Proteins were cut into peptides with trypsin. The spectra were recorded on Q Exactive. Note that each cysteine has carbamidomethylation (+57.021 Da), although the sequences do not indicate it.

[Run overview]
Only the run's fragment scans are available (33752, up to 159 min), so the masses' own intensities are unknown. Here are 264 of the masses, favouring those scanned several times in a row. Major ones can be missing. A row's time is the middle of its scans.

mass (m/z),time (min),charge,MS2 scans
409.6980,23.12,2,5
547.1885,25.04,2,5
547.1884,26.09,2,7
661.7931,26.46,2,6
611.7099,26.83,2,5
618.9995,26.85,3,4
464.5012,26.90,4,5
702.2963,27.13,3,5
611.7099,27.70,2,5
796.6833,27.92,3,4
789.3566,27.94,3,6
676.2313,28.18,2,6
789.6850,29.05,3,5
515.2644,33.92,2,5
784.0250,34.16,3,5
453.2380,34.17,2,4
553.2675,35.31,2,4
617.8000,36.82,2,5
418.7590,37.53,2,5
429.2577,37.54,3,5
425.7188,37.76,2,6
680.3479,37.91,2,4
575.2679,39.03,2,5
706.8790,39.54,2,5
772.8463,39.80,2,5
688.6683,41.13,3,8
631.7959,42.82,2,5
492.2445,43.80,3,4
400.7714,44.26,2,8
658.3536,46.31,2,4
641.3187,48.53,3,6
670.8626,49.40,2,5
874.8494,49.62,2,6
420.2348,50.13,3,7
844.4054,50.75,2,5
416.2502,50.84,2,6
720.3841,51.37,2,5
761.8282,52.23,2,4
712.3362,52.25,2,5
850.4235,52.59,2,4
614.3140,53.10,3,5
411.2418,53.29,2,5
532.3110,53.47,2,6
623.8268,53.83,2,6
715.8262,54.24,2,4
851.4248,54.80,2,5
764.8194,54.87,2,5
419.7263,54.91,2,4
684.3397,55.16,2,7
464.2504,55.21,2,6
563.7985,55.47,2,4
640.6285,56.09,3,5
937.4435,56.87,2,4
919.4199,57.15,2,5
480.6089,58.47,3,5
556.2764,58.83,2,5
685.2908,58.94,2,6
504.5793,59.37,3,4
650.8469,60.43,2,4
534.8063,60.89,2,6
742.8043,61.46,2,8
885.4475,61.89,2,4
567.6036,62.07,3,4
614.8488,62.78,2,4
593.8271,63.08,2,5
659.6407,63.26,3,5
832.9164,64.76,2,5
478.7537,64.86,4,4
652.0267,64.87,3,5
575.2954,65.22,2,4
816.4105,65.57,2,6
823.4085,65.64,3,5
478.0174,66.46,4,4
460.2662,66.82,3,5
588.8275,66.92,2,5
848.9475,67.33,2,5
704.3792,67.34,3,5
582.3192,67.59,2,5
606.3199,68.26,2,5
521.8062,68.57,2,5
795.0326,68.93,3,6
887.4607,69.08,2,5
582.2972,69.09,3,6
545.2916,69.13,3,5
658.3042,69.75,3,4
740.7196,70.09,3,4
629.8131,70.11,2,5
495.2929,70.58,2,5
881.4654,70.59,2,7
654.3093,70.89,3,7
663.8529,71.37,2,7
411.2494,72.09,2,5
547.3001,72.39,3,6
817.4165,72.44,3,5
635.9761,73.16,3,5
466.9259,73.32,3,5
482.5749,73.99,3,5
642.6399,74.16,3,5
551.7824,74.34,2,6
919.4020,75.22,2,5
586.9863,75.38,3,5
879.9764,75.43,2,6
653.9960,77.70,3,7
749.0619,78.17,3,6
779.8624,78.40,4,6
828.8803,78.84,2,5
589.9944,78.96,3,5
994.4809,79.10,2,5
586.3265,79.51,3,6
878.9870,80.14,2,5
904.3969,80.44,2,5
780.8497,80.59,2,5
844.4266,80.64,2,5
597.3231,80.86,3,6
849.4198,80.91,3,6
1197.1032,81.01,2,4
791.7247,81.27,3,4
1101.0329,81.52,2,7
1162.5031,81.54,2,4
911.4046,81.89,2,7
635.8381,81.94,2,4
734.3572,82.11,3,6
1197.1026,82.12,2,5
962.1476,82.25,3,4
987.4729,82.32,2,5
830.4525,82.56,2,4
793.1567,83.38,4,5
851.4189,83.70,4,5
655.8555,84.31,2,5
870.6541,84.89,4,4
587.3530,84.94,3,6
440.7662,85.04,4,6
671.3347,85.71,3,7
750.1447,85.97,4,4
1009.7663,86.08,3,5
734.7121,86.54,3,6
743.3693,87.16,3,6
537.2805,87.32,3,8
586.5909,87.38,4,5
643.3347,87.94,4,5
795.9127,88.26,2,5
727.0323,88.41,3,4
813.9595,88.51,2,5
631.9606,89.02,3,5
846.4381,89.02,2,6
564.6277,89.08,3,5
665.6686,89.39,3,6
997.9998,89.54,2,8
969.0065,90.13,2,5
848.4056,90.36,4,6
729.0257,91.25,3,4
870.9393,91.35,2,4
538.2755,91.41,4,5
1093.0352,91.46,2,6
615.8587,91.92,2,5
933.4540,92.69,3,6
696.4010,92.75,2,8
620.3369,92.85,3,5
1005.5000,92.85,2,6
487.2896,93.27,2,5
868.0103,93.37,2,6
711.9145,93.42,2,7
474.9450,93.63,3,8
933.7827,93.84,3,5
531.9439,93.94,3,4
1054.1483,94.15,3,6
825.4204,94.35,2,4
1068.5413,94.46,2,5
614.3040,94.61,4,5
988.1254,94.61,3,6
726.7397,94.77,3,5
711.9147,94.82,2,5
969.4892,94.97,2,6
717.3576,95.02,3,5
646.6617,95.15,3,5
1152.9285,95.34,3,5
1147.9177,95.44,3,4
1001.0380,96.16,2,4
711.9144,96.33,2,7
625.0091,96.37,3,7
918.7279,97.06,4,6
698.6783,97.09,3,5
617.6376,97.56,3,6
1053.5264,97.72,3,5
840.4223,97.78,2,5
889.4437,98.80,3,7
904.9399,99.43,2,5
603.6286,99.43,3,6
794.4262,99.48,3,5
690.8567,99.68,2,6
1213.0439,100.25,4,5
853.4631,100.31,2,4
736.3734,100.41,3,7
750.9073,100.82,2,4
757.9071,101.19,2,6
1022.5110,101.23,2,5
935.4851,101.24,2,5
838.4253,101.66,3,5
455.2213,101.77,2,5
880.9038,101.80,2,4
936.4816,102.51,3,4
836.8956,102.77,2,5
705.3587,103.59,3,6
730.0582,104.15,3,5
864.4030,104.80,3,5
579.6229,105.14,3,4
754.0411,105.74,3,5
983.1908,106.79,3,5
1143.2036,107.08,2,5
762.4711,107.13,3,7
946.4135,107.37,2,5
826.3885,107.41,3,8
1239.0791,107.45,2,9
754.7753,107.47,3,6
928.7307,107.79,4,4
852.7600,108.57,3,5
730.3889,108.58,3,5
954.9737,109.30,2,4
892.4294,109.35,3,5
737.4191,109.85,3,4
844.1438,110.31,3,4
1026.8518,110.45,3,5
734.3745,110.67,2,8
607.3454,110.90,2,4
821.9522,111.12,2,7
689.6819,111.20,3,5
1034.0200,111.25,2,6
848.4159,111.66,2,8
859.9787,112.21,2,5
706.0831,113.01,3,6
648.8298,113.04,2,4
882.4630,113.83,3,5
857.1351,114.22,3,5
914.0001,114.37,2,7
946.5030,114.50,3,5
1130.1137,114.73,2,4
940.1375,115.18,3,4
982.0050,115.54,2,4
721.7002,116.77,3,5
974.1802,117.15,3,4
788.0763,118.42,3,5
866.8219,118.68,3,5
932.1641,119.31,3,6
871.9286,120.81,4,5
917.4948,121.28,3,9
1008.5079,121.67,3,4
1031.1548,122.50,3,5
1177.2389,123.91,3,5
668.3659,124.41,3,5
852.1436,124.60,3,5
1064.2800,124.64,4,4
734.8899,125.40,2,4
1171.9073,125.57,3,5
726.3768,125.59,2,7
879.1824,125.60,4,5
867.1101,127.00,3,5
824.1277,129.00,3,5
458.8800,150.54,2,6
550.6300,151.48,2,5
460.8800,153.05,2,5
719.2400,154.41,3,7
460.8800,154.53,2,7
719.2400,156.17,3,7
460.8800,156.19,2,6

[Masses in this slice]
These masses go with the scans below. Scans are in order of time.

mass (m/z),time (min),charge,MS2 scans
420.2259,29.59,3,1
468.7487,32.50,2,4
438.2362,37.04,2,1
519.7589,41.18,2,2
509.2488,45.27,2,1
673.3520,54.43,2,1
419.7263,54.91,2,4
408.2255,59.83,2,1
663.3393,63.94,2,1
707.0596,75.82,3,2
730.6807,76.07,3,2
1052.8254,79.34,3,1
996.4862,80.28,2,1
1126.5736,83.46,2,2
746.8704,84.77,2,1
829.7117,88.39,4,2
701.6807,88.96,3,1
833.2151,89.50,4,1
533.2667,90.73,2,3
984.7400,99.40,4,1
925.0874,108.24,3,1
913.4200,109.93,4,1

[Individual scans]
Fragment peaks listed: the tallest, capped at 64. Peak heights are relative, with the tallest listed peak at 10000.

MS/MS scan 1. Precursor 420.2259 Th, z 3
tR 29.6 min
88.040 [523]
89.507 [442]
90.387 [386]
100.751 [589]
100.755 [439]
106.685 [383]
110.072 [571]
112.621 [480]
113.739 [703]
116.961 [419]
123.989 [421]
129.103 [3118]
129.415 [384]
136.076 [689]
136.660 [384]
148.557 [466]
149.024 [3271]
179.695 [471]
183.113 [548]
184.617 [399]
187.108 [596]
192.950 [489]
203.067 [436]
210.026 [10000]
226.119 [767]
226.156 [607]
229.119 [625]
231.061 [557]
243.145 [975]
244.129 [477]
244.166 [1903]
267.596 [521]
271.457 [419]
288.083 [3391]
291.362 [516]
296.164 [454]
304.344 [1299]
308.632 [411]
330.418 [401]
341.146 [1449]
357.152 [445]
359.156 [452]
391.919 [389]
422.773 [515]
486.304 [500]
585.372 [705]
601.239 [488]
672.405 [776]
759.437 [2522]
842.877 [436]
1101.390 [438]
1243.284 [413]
Peaks accounted for: [(244.166, "y2 +PK"), (486.304, "y4 +NK"), (585.372, "y5 +V"), (672.405, "y6 +S"), (759.437, "y7 +S"), (229.119, "b2 +ID"), (129.103, "y1-H2O"), (226.156, "y2-H2O"), (88.040, "D immonium")]
Potential peptides:
1. IDDGVSSVNKPK (confidence 90%)

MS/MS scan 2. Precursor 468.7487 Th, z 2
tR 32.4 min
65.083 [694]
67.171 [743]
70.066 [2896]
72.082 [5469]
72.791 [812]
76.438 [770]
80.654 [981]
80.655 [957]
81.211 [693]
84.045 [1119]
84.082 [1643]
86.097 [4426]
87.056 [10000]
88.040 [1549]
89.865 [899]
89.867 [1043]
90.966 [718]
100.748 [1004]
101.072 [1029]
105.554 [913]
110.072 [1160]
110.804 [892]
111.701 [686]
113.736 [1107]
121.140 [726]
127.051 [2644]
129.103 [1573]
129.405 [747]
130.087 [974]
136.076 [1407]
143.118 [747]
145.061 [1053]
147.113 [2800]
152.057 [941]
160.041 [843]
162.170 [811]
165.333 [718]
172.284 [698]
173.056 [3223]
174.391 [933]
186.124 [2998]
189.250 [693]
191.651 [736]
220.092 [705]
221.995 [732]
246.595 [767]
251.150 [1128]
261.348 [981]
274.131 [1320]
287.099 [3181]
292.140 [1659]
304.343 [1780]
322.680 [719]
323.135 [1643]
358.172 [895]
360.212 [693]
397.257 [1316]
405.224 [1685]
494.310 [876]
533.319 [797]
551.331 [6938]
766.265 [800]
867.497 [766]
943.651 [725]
Peaks accounted for: [(147.113, "y1 +K"), (397.257, "y3 +HL"), (494.310, "y4 +P"), (551.331, "y5 +G"), (173.056, "b2 +GD"), (287.099, "b3 +N"), (129.103, "y1-H2O"), (130.087, "y1-NH3"), (145.061, "a2"), (292.140, "GPH internal"), (405.224, "GPHL internal"), (70.066, "P immonium"), (72.082, "V immonium"), (84.082, "K-NH3 immonium"), (86.097, "L/I immonium"), (87.056, "N immonium"), (88.040, "D immonium"), (110.072, "H immonium")]
Potential peptides:
1. GDNVGPHLK (confidence 99%)

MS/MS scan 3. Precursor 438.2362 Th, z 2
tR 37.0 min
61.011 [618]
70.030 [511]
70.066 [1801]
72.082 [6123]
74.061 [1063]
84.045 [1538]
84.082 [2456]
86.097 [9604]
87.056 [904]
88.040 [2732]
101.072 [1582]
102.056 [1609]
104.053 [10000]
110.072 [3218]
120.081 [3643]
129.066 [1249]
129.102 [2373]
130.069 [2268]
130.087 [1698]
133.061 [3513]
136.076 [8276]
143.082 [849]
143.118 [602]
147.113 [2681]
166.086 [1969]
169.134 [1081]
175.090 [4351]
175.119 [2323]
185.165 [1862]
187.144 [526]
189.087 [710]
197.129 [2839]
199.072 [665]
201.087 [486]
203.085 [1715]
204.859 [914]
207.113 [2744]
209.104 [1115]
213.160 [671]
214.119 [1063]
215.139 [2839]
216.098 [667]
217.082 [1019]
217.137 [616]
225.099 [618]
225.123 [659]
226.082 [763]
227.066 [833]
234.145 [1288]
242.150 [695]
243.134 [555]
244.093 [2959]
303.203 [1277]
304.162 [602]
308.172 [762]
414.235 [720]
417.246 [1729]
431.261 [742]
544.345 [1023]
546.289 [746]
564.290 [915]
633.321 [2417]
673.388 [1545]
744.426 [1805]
Peaks accounted for: [(147.113, "y1 +K"), (303.203, "y3 +GV"), (431.261, "y4 +Q"), (544.345, "y5 +I"), (673.388, "y6 +E"), (744.426, "y7 +A"), (203.085, "b2 +MA"), (129.102, "y1-H2O"), (130.087, "y1-NH3"), (414.235, "y4-NH3"), (175.090, "a2"), (72.082, "V immonium"), (84.045, "E-H2O immonium"), (84.082, "K-NH3 immonium"), (86.097, "L/I immonium"), (101.072, "Q immonium"), (102.056, "E immonium"), (104.053, "M immonium")]
Potential peptides:
1. MAEIQGVK (confidence 99%)

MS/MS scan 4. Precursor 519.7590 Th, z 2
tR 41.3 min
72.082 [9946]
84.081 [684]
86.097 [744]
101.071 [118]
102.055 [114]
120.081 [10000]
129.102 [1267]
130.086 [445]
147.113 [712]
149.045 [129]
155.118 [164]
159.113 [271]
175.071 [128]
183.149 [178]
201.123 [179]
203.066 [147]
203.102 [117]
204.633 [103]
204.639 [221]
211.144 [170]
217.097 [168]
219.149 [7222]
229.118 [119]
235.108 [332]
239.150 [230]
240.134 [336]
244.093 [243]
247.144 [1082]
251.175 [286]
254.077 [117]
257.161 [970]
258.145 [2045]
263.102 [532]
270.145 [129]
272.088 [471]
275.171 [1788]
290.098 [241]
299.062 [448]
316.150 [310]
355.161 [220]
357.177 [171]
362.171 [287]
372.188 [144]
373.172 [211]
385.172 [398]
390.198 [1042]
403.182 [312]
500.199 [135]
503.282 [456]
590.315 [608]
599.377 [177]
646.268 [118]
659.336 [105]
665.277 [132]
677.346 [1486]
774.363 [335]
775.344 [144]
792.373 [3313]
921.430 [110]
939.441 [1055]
Peaks accounted for: [(147.113, "y1 +K"), (275.171, "y2 +Q"), (390.198, "y3 +D"), (503.282, "y4 +L"), (590.315, "y5 +S"), (677.346, "y6 +S"), (792.373, "y7 +D"), (939.441, "y8 +F"), (247.144, "b2 +VF"), (362.171, "b3 +D"), (129.102, "y1-H2O"), (130.086, "y1-NH3"), (257.161, "y2-H2O"), (258.145, "y2-NH3"), (372.188, "y3-H2O"), (373.172, "y3-NH3"), (659.336, "y6-H2O"), (774.363, "y7-H2O"), (775.344, "y7-NH3"), (921.430, "y8-H2O"), (219.149, "a2"), (175.071, "SS internal"), (201.123, "SL internal"), (203.066, "DS internal"), (229.118, "LD internal"), (235.108, "FD-CO internal"), (244.093, "DQ internal"), (263.102, "FD internal"), (272.088, "DSS-H2O internal"), (290.098, "DSS internal"), (316.150, "SLD internal"), (357.177, "LDQ internal"), (403.182, "DSSL internal"), (72.082, "V immonium"), (84.081, "K-NH3 immonium"), (86.097, "L/I immonium"), (101.071, "Q immonium"), (120.081, "F immonium")]
Potential peptides:
1. VFDSSLDQK (confidence 99%)

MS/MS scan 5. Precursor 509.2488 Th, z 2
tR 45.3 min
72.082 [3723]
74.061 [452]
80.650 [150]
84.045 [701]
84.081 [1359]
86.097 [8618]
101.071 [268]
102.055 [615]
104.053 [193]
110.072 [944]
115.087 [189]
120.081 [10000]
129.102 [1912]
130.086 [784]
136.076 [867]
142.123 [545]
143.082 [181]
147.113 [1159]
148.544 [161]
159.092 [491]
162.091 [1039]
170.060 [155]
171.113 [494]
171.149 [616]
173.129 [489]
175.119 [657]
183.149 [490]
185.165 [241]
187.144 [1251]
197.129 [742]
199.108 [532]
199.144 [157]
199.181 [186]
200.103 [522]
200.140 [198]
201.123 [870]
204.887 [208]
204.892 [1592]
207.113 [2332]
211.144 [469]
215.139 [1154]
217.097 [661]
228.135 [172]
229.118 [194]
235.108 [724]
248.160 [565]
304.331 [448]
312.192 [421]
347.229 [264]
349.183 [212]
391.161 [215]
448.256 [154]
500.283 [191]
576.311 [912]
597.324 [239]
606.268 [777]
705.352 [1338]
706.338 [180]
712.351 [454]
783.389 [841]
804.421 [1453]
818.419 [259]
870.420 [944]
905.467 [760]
Peaks accounted for: [(147.113, "y1 +K"), (248.160, "y2 +T"), (347.229, "y3 +V"), (597.324, "y5 +SY"), (712.351, "y6 +D"), (783.389, "y7 +A"), (870.420, "y8 +S"), (235.108, "b2 +FS"), (129.102, "y1-H2O"), (130.086, "y1-NH3"), (217.097, "b2-H2O"), (207.113, "a2"), (72.082, "V immonium"), (74.061, "T immonium"), (84.081, "K-NH3 immonium"), (120.081, "F immonium"), (136.076, "Y immonium")]
Potential peptides:
1. FSADSYVTK (confidence 99%)
Probably co-isolated: ITVENLSSR, charge 2, m/z 509.78; its peaks: y1 175.119, b2 215.139, y3 349.183, y5 576.311, y6 705.352, y7 804.421, y8 905.467

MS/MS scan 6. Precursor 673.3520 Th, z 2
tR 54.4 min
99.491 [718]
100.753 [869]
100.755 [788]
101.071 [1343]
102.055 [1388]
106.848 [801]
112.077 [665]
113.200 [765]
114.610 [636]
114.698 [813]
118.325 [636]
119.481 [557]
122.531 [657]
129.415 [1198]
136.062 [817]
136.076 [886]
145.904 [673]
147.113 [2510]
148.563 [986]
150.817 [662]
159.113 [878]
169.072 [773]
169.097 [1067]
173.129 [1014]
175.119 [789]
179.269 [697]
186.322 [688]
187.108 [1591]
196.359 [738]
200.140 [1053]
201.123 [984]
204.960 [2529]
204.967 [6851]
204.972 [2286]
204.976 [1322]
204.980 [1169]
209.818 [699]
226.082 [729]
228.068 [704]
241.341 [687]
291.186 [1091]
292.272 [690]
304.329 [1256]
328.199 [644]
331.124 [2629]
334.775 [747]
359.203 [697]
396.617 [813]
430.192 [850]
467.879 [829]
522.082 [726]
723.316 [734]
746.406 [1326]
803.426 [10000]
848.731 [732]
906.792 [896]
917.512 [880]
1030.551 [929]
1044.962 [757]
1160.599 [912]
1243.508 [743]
Peaks accounted for: [(147.113, "y1 +K"), (746.406, "y7"), (803.426, "y8 +G"), (1030.551, "y10 +NI"), (187.108, "b2 +VS"), (430.192, "b4 +EN"), (169.097, "b2-H2O"), (159.113, "a2"), (331.124, "SEN internal"), (102.055, "E immonium")]
Potential peptides:
1. VSENIGSGDNLLK (confidence 99%)

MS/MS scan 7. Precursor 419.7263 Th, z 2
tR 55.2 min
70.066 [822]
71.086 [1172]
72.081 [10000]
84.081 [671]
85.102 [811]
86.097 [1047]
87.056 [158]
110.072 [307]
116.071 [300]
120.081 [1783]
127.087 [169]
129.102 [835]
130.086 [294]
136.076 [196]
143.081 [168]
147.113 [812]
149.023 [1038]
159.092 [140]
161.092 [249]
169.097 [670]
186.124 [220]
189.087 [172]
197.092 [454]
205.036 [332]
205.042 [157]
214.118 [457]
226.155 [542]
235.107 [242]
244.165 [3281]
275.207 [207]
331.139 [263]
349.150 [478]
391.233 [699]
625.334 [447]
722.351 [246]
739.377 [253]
Peaks accounted for: [(147.113, "y1 +K"), (244.165, "y2 +P"), (391.233, "y3 +F"), (625.334, "y5 +SF"), (739.377, "y6 +N"), (214.118, "b2 +VN"), (129.102, "y1-H2O"), (130.086, "y1-NH3"), (226.155, "y2-H2O"), (722.351, "y6-NH3"), (197.092, "b2-NH3"), (186.124, "a2"), (235.107, "SF internal"), (331.139, "NSF-H2O internal"), (349.150, "NSF internal"), (70.066, "P immonium"), (72.081, "V immonium"), (84.081, "K-NH3 immonium"), (87.056, "N immonium"), (120.081, "F immonium")]
Potential peptides:
1. VNSFFPK (confidence 99%)

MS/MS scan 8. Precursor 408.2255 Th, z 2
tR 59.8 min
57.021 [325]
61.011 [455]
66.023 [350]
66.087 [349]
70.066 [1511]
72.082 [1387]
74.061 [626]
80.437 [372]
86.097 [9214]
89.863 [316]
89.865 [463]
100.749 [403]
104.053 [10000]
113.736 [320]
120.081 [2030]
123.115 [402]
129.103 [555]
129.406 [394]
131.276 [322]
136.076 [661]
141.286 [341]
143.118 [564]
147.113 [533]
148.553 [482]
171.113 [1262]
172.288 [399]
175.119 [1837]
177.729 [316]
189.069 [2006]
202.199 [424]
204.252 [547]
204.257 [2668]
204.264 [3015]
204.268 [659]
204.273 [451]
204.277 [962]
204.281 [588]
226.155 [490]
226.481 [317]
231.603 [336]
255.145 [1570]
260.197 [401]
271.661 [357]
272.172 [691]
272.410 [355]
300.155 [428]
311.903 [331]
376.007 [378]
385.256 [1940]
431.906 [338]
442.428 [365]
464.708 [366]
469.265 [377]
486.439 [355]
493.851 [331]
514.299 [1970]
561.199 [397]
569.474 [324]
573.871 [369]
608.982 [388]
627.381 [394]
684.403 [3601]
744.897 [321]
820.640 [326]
Peaks accounted for: [(175.119, "y1 +R"), (272.172, "y2 +P"), (385.256, "y3 +L"), (514.299, "y4 +E"), (627.381, "y5 +I"), (684.403, "y6 +G"), (189.069, "b2 +MG"), (255.145, "y2-NH3"), (143.118, "GI-CO internal"), (171.113, "GI internal"), (300.155, "GIE internal"), (70.066, "P immonium"), (86.097, "L/I immonium"), (104.053, "M immonium")]
Potential peptides:
1. MGIELPR (confidence 99%)

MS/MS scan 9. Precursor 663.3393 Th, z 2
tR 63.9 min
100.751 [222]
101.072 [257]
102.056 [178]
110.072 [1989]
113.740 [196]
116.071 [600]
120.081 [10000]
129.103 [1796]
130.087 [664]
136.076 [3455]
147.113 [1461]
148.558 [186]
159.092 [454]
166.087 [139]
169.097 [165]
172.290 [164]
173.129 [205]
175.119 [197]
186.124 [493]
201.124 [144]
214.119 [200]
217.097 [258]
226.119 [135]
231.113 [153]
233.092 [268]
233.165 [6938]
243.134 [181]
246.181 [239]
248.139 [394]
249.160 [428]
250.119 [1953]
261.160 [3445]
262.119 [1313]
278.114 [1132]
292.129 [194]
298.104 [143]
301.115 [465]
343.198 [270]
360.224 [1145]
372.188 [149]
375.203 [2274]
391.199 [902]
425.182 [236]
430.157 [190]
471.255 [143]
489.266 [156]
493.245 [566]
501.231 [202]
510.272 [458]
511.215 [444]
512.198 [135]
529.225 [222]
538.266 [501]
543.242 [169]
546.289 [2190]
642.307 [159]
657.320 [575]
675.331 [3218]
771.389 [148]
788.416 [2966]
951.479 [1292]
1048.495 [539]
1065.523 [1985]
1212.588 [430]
Peaks accounted for: none
Potential peptides: unidentified

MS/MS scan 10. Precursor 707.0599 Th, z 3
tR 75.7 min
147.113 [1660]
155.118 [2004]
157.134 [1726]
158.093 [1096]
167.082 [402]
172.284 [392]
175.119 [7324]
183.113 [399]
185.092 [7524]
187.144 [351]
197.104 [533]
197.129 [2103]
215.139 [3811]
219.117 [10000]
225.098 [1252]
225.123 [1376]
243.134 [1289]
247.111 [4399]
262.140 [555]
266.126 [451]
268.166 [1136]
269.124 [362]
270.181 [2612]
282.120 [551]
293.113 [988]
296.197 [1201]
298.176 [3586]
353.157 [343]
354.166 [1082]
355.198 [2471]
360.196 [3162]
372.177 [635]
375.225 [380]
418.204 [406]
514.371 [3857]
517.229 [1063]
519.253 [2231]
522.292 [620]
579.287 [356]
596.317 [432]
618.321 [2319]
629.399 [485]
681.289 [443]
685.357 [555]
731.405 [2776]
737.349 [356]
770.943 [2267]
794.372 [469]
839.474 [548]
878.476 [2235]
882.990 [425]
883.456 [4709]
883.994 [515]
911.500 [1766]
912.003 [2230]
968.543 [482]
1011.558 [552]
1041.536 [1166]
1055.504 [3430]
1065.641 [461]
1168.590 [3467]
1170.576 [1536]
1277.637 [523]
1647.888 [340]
Peaks accounted for: [(175.119, "y1 +R"), (514.371, "y4 +ILL"), (629.399, "y5 +D"), (770.943, "y13++"), (839.474, "y14++ +H"), (882.990, "y15++ +S"), (911.500, "y16++ +G"), (185.092, "b2 +(+42.01)-AA"), (298.176, "b3 +L"), (355.198, "b4 +G"), (579.287, "b6 +SH"), (794.372, "b8 +QS"), (158.093, "y1-NH3"), (1011.558, "y8-NH3"), (167.082, "b2-H2O"), (270.181, "a3"), (282.120, "GSH internal"), (353.157, "SHQ internal"), (912.003, "y16++ M+1")]
Potential peptides:
1. (+42.01)-AALGSHQSALLENRDILLR (confidence 99%)

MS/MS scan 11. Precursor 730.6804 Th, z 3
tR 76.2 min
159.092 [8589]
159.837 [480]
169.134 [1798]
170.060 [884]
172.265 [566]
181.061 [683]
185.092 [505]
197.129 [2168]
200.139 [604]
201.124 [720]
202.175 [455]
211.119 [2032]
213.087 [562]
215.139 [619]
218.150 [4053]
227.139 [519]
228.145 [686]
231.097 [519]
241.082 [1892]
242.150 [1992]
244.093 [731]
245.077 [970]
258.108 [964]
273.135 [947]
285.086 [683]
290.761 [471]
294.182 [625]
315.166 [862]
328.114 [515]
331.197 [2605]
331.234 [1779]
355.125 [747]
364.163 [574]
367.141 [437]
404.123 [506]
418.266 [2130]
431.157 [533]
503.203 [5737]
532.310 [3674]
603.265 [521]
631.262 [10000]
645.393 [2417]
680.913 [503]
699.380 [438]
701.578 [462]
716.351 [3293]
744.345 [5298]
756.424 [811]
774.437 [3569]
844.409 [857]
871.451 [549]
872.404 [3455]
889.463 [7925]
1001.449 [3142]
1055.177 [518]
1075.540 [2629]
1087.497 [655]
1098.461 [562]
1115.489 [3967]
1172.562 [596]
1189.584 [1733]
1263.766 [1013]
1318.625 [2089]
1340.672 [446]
Peaks accounted for: [(218.150, "y2 +AK"), (331.234, "y3 +L"), (418.266, "y4 +S"), (532.310, "y5 +N"), (645.393, "y6 +L"), (774.437, "y7 +E"), (889.463, "y8 +D"), (1075.540, "y9 +W"), (1189.584, "y10 +N"), (1318.625, "y11 +E"), (228.145, "b2 +AR"), (503.203, "b4 +CD"), (631.262, "b5 +Q"), (744.345, "b6 +L"), (872.404, "b7 +Q"), (1001.449, "b8 +E"), (1115.489, "b9 +N"), (200.139, "y2-H2O"), (201.124, "y2-NH3"), (756.424, "y7-H2O"), (871.451, "y8-H2O"), (1172.562, "y10-NH3"), (211.119, "b2-NH3"), (364.163, "b6-NH3++"), (1098.461, "b9-NH3"), (603.265, "a5"), (716.351, "a6"), (844.409, "a7"), (1087.497, "a9"), (242.150, "QL internal"), (244.093, "DQ internal"), (245.077, "DE internal"), (258.108, "QE internal"), (315.166, "LNS internal"), (404.123, "CDQ internal"), (431.157, "WDE internal"), (159.092, "W immonium")]
Potential peptides:
1. ARCDQLQENWDELNSLAK (confidence 99%)

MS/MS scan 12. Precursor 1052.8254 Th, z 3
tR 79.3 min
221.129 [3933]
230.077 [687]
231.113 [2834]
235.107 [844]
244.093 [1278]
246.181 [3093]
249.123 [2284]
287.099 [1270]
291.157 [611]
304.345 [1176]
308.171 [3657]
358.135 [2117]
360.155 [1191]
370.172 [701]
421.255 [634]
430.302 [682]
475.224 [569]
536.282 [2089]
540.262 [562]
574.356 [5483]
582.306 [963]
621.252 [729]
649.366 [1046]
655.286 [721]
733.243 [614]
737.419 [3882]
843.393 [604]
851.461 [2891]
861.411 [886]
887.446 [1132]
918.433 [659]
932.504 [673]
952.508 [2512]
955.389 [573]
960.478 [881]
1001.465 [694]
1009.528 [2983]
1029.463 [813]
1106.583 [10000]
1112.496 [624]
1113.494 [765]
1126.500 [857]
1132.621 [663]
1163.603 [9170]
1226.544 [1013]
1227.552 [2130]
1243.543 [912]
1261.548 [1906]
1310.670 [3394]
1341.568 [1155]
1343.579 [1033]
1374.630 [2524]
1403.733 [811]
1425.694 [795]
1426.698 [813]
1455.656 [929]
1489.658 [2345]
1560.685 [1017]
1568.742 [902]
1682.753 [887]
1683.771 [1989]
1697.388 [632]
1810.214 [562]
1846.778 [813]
Peaks accounted for: [(246.181, "y2 +VK"), (430.302, "y4 +AL"), (574.356, "y6 +GS"), (737.419, "y7 +Y"), (851.461, "y8 +N"), (952.508, "y9 +T"), (1009.528, "y10 +G"), (1106.583, "y11 +P"), (1163.603, "y12 +G"), (582.306, "y12++"), (1310.670, "y13 +F"), (1425.694, "y14 +D"), (249.123, "b2 +FT"), (621.252, "b5 +ENE"), (1029.463, "b9"), (1261.548, "b11 +TM"), (1374.630, "b12 +I"), (1489.658, "b13 +D"), (1560.685, "b14 +A"), (1846.778, "b17 +GND"), (231.113, "b2-H2O"), (360.155, "b3-H2O"), (1112.496, "b10-H2O"), (1243.543, "b11-H2O"), (221.129, "a2"), (1001.465, "a9"), (230.077, "ND internal"), (244.093, "EN internal"), (287.099, "GND internal"), (308.171, "LGH internal"), (358.135, "DAGN internal"), (370.172, "PGTN internal"), (1113.494, "b10-H2O M+1"), (1426.698, "y14 M+1")]
Potential peptides:
1. FTENETLGHTMIDAGNDFGPGTNYGSALVK (confidence 99%)

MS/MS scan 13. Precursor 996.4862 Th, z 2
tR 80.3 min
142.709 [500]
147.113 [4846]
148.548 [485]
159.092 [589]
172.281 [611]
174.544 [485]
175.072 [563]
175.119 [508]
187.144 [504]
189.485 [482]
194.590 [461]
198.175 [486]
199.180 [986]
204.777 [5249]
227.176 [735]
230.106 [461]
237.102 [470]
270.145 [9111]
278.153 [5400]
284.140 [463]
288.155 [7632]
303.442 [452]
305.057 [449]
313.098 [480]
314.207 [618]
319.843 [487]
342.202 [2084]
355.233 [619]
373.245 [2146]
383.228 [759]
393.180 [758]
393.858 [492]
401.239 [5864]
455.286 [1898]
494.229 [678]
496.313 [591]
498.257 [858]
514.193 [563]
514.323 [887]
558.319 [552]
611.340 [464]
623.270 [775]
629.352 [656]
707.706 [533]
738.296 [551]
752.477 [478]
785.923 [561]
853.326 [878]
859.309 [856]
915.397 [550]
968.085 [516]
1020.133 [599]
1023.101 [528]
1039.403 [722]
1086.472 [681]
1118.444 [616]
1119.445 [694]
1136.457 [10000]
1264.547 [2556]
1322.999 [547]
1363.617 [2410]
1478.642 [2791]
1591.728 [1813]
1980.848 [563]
Peaks accounted for: [(147.113, "y1 +K"), (278.153, "y2 +M"), (393.180, "y3 +D"), (494.229, "y4 +T"), (623.270, "y5 +E"), (738.296, "y6 +D"), (853.326, "y7 +D"), (1039.403, "y8 +W"), (1136.457, "y9 +P"), (1264.547, "y10 +K"), (1363.617, "y11 +V"), (1478.642, "y12 +D"), (1591.728, "y13 +L"), (175.072, "b2 +SS"), (288.155, "b3 +L"), (401.239, "b4 +L"), (514.323, "b5 +L"), (629.352, "b6 +D"), (1118.444, "y9-H2O"), (270.145, "b3-H2O"), (383.228, "b4-H2O"), (496.313, "b5-H2O"), (611.340, "b6-H2O"), (373.245, "a4"), (199.180, "LL-CO internal"), (227.176, "LL internal"), (284.140, "PW internal"), (314.207, "SLL internal"), (342.202, "LLD internal"), (455.286, "LLLD internal"), (514.193, "PWDD internal"), (159.092, "W immonium"), (1119.445, "y9-H2O M+1")]
Potential peptides:
1. SSLLLDVKPWDDETDMK (confidence 99%)

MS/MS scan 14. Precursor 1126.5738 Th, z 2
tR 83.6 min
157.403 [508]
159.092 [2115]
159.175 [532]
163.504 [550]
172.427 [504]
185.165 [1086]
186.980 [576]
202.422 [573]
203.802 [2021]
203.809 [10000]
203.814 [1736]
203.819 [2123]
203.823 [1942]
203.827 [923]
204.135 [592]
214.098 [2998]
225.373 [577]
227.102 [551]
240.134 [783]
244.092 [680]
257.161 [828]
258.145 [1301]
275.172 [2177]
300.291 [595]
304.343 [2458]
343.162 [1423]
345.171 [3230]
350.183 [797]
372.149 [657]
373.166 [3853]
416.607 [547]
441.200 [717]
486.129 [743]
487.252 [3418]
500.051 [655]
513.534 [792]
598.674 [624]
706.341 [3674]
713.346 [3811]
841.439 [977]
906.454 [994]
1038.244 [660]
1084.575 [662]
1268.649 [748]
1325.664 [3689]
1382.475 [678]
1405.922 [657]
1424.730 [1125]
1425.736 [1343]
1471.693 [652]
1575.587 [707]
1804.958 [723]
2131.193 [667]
Peaks accounted for: none
Potential peptides: no peptide assigned

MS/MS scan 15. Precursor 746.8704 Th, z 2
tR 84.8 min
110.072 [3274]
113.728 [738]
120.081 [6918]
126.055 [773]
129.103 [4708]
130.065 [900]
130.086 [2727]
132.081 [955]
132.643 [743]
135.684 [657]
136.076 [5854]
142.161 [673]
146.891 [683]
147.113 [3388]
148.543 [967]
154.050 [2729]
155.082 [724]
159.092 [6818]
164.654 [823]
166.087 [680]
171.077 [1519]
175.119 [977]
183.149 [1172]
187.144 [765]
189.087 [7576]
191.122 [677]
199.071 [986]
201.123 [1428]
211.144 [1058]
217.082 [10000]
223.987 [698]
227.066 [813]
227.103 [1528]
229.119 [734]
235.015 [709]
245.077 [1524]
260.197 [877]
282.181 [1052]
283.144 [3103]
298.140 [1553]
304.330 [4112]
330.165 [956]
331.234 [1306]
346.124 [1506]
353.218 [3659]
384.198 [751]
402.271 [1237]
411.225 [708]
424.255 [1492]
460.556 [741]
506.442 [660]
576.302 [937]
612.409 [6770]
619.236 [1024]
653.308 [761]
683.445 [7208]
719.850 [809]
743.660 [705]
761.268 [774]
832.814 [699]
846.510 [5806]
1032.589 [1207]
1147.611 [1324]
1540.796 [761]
Peaks accounted for: [(147.113, "y1 +K"), (260.197, "y2 +L"), (331.234, "y3 +A"), (402.271, "y4 +A"), (612.409, "y6 +PI"), (683.445, "y7 +A"), (846.510, "y8 +Y"), (1032.589, "y9 +W"), (1147.611, "y10 +D"), (217.082, "b2 +SE"), (346.124, "b3 +E"), (129.103, "y1-H2O"), (130.086, "y1-NH3"), (199.071, "b2-H2O"), (189.087, "a2"), (183.149, "PI-CO internal"), (211.144, "PI internal"), (227.066, "ED-H2O internal"), (245.077, "ED internal"), (282.181, "API internal"), (353.218, "APIA internal"), (136.076, "Y immonium"), (159.092, "W immonium")]
Potential peptides:
1. SEEDWYAPIAALK (confidence 99%)

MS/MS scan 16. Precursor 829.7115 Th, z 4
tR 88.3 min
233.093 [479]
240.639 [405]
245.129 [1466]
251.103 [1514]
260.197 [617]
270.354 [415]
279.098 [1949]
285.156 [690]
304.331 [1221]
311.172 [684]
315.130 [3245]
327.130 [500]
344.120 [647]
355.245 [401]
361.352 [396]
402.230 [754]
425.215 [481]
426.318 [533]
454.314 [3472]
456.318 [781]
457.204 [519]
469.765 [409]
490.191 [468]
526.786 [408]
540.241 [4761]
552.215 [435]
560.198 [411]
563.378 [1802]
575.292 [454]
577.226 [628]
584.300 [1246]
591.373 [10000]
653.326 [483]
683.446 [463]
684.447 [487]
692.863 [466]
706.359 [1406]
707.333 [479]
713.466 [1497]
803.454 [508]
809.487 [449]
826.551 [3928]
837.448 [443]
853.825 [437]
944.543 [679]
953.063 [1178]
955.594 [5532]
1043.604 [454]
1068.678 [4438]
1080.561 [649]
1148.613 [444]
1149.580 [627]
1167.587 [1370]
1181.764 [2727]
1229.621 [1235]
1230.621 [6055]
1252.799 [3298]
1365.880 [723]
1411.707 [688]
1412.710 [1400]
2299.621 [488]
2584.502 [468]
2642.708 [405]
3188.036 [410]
Peaks accounted for: [(260.197, "y2 +IK"), (456.318, "y4 +PV"), (713.466, "y6 +TR"), (826.551, "y7 +L"), (955.594, "y8 +E"), (1068.678, "y9 +I"), (1181.764, "y10 +L"), (1252.799, "y11 +A"), (1365.880, "y12 +I"), (683.446, "y12++"), (953.063, "y17++"), (355.245, "b3 +RVV"), (454.314, "b4 +V"), (591.373, "b5 +H"), (803.454, "b7 +PD"), (402.230, "b7++"), (1080.561, "b9 +YN"), (1167.587, "b10 +S"), (584.300, "b10++"), (1411.707, "b12 +PF"), (706.359, "b12++"), (944.543, "y17-NH3++"), (1149.580, "b10-H2O"), (575.292, "b10-H2O++"), (426.318, "a4"), (563.378, "a5"), (245.129, "PF internal"), (251.103, "DY-CO internal"), (279.098, "DY internal"), (311.172, "PVN internal"), (344.120, "NND internal"), (425.215, "PVNN internal"), (457.204, "NNDI internal"), (490.191, "PDYN internal"), (540.241, "PVNND internal"), (577.226, "PDYNS internal"), (653.326, "PVNNDI internal")]
Potential peptides:
1. RVVVHPDYNSPFPVNNDIALIELTRPVIK (confidence 99%)

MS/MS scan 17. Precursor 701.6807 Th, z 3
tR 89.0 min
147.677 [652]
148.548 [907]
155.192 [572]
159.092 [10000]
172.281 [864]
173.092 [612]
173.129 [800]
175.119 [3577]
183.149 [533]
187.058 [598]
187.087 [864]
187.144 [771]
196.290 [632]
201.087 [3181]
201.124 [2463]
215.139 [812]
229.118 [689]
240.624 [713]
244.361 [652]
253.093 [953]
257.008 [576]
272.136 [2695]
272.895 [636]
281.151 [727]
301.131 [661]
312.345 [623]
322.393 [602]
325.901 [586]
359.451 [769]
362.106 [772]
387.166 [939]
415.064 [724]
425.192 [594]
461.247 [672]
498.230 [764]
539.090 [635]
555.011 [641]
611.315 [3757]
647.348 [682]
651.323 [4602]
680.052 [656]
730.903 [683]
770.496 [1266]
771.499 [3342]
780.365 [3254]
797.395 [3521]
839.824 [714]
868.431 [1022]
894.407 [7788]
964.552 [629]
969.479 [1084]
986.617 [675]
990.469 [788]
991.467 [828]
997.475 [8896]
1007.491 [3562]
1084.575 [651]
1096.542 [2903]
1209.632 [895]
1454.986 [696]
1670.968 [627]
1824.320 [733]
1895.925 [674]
Peaks accounted for: [(175.119, "y1 +R"), (651.323, "y5"), (780.365, "y6 +E"), (894.407, "y7 +N"), (1007.491, "y8 +L"), (272.136, "b2 +RD"), (498.230, "b4 +PE"), (611.315, "b5 +L"), (797.395, "b6 +W"), (868.431, "b7 +A"), (997.475, "b8 +E"), (1096.542, "b9 +V"), (1209.632, "b10 +L"), (990.469, "y8-NH3"), (969.479, "a8"), (173.092, "AE-CO internal"), (201.087, "AE internal"), (201.124, "EV-CO internal"), (229.118, "EV internal"), (387.166, "WAE internal"), (159.092, "W immonium"), (991.467, "y8-NH3 M+1")]
Potential peptides:
1. RDPELWAEVLNESNQFR (confidence 99%)

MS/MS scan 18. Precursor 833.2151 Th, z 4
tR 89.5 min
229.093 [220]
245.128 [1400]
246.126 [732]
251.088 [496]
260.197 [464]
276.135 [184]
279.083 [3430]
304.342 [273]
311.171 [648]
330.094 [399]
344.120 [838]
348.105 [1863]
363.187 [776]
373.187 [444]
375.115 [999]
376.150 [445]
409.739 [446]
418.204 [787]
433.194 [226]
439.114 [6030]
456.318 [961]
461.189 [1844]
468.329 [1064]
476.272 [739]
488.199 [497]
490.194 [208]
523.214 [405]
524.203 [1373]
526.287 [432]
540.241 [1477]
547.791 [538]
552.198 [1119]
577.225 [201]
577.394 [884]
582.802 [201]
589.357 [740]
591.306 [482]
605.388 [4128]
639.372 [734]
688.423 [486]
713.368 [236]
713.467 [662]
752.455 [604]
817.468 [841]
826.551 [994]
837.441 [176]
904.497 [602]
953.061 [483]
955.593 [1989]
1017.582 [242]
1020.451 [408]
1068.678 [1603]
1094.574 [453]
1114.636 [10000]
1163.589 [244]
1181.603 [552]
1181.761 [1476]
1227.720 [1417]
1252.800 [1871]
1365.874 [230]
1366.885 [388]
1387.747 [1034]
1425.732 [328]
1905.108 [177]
Relative to scan 16, this peptide measures about 14.01 Da heavier. Recurring here: scan 16's y6, y7, y8, y9, y10, y11, y12 and y17++. Shifted by that mass: that scan's b4 to 468.329, b5 to 605.388, b7 to 817.468, b9 to 1094.574, b10 to 1181.603.
Peaks accounted for: [(260.197, "y2 +IK"), (456.318, "y4 +PV"), (713.467, "y6 +TR"), (826.551, "y7 +L"), (955.593, "y8 +E"), (1068.678, "y9 +I"), (1181.761, "y10 +L"), (1252.800, "y11 +A"), (1365.874, "y12 +I"), (1905.108, "y17"), (953.061, "y17++"), (468.329, "b4"), (605.388, "b5 +H"), (817.468, "b7 +PD"), (1094.574, "b9 +YN"), (547.791, "b9++"), (1181.603, "b10 +S"), (591.306, "b10++"), (1425.732, "b12 +PF"), (713.368, "b12++"), (1017.582, "y18-H2O++"), (1163.589, "b10-H2O"), (577.394, "a5"), (311.171, "PVN internal"), (344.120, "NND internal"), (376.150, "PDY internal"), (490.194, "PDYN internal"), (540.241, "PVNND internal"), (577.225, "PDYNS internal")]
Potential peptides:
1. R(+14.02)VVVHPDYNSPFPVNNDIALIELTRPVIK (confidence 85%)

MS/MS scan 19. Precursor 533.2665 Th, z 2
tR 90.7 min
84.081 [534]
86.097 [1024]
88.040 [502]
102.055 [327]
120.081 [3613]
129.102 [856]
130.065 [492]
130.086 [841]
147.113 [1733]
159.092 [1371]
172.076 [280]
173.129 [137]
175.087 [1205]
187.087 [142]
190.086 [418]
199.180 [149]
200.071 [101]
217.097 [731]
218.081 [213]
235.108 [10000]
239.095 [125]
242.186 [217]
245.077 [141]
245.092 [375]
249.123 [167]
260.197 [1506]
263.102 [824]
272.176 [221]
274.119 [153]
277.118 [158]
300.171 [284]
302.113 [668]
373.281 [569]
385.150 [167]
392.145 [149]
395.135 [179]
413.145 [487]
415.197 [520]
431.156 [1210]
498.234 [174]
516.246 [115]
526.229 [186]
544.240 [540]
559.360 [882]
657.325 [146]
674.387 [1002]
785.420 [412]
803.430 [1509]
Peaks accounted for: [(147.113, "y1 +K"), (260.197, "y2 +L"), (373.281, "y3 +L"), (559.360, "y4 +W"), (674.387, "y5 +D"), (803.430, "y6 +E"), (263.102, "b2 +DF"), (392.145, "b3 +E"), (129.102, "y1-H2O"), (130.086, "y1-NH3"), (242.186, "y2-H2O"), (785.420, "y6-H2O"), (245.092, "b2-H2O"), (88.040, "a1"), (235.108, "a2"), (245.077, "ED internal"), (249.123, "FE-CO internal"), (272.176, "WL-CO internal"), (274.119, "DW-CO internal"), (277.118, "FE internal"), (300.171, "WL internal"), (302.113, "DW internal"), (413.145, "EDW-H2O internal"), (415.197, "DWL internal"), (431.156, "EDW internal"), (544.240, "EDWL internal"), (84.081, "K-NH3 immonium"), (86.097, "L/I immonium"), (102.055, "E immonium"), (120.081, "F immonium"), (159.092, "W immonium")]
Potential peptides:
1. DFEDWLLK (confidence 99%)

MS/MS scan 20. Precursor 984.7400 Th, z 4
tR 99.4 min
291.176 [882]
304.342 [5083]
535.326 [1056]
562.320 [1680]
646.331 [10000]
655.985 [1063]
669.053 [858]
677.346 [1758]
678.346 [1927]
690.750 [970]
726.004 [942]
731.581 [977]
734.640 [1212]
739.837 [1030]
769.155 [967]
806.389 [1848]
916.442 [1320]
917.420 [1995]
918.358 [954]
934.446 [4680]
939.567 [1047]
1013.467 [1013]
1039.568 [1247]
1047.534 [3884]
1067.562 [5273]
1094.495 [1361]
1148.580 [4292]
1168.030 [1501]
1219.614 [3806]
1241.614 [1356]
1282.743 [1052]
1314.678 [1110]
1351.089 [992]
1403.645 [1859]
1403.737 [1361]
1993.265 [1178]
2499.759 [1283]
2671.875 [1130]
Peaks accounted for: [(562.320, "y5"), (677.346, "y6 +D"), (806.389, "y7 +E"), (934.446, "y8 +Q"), (1047.534, "y9 +L"), (1148.580, "y10 +T"), (1219.614, "y11 +A"), (1403.737, "y13 +AL"), (646.331, "b5"), (1067.562, "b10"), (1094.495, "b19++"), (1168.030, "b20++ +F"), (916.442, "y8-H2O"), (917.420, "y8-NH3"), (1314.678, "y12-H2O"), (1039.568, "a10"), (678.346, "y6 M+1")]
Potential peptides:
1. NFLRDPPAGVPFHYENDSMFPVALATLQEDTNLSK selected as M+2 (confidence 90%)

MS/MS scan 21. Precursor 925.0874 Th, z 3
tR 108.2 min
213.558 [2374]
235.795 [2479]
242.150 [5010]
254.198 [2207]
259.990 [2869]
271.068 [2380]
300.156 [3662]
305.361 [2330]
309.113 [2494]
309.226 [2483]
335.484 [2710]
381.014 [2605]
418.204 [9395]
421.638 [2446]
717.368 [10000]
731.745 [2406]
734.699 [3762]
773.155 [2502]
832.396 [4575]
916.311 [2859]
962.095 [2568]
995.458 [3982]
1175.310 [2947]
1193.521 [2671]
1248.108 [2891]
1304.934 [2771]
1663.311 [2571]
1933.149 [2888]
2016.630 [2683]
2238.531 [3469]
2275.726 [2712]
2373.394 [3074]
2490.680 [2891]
Peaks accounted for: [(418.204, "y3 +NER"), (717.368, "y5 +WL"), (832.396, "y6 +D"), (995.458, "y7 +Y"), (300.156, "b3 +DAL"), (1193.521, "y9-CH4SO")]
Potential peptides:
1. DALQLQQFIQDSEDM(+15.99)YDWLNER (confidence 60%)

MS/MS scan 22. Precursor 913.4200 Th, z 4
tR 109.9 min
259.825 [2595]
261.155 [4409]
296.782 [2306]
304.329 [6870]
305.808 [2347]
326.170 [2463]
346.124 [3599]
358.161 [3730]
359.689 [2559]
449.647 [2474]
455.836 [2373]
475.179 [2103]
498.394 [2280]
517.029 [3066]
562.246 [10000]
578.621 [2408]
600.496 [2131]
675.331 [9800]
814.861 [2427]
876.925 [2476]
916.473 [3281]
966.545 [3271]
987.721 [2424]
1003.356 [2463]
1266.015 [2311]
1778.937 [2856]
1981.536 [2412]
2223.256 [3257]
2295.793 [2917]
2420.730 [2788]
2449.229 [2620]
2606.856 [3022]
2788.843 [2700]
Peaks accounted for: none
Potential peptides: no peptide assigned

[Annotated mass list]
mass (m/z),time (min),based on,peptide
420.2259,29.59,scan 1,IDDGVSSVNKPK
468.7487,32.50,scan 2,GDNVGPHLK
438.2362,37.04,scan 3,MAEIQGVK
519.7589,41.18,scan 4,VFDSSLDQK
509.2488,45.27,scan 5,FSADSYVTK
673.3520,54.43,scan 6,VSENIGSGDNLLK
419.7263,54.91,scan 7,VNSFFPK
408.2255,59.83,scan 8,MGIELPR
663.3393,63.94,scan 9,no label
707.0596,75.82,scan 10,(+42.01)-AALGSHQSALLENRDILLR
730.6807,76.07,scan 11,ARCDQLQENWDELNSLAK
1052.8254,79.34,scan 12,FTENETLGHTMIDAGNDFGPGTNYGSALVK
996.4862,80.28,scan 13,SSLLLDVKPWDDETDMK
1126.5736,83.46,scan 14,no label
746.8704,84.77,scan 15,SEEDWYAPIAALK
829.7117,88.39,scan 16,RVVVHPDYNSPFPVNNDIALIELTRPVIK
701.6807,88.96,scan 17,RDPELWAEVLNESNQFR
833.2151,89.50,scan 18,R(+14.02)VVVHPDYNSPFPVNNDIALIELTRPVIK
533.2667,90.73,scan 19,DFEDWLLK
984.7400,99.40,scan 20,NFLRDPPAGVPFHYENDSMFPVALATLQEDTNLSK selected as M+2
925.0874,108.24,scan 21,DALQLQQFIQDSEDM(+15.99)YDWLNER (uncertain)
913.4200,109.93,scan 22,no label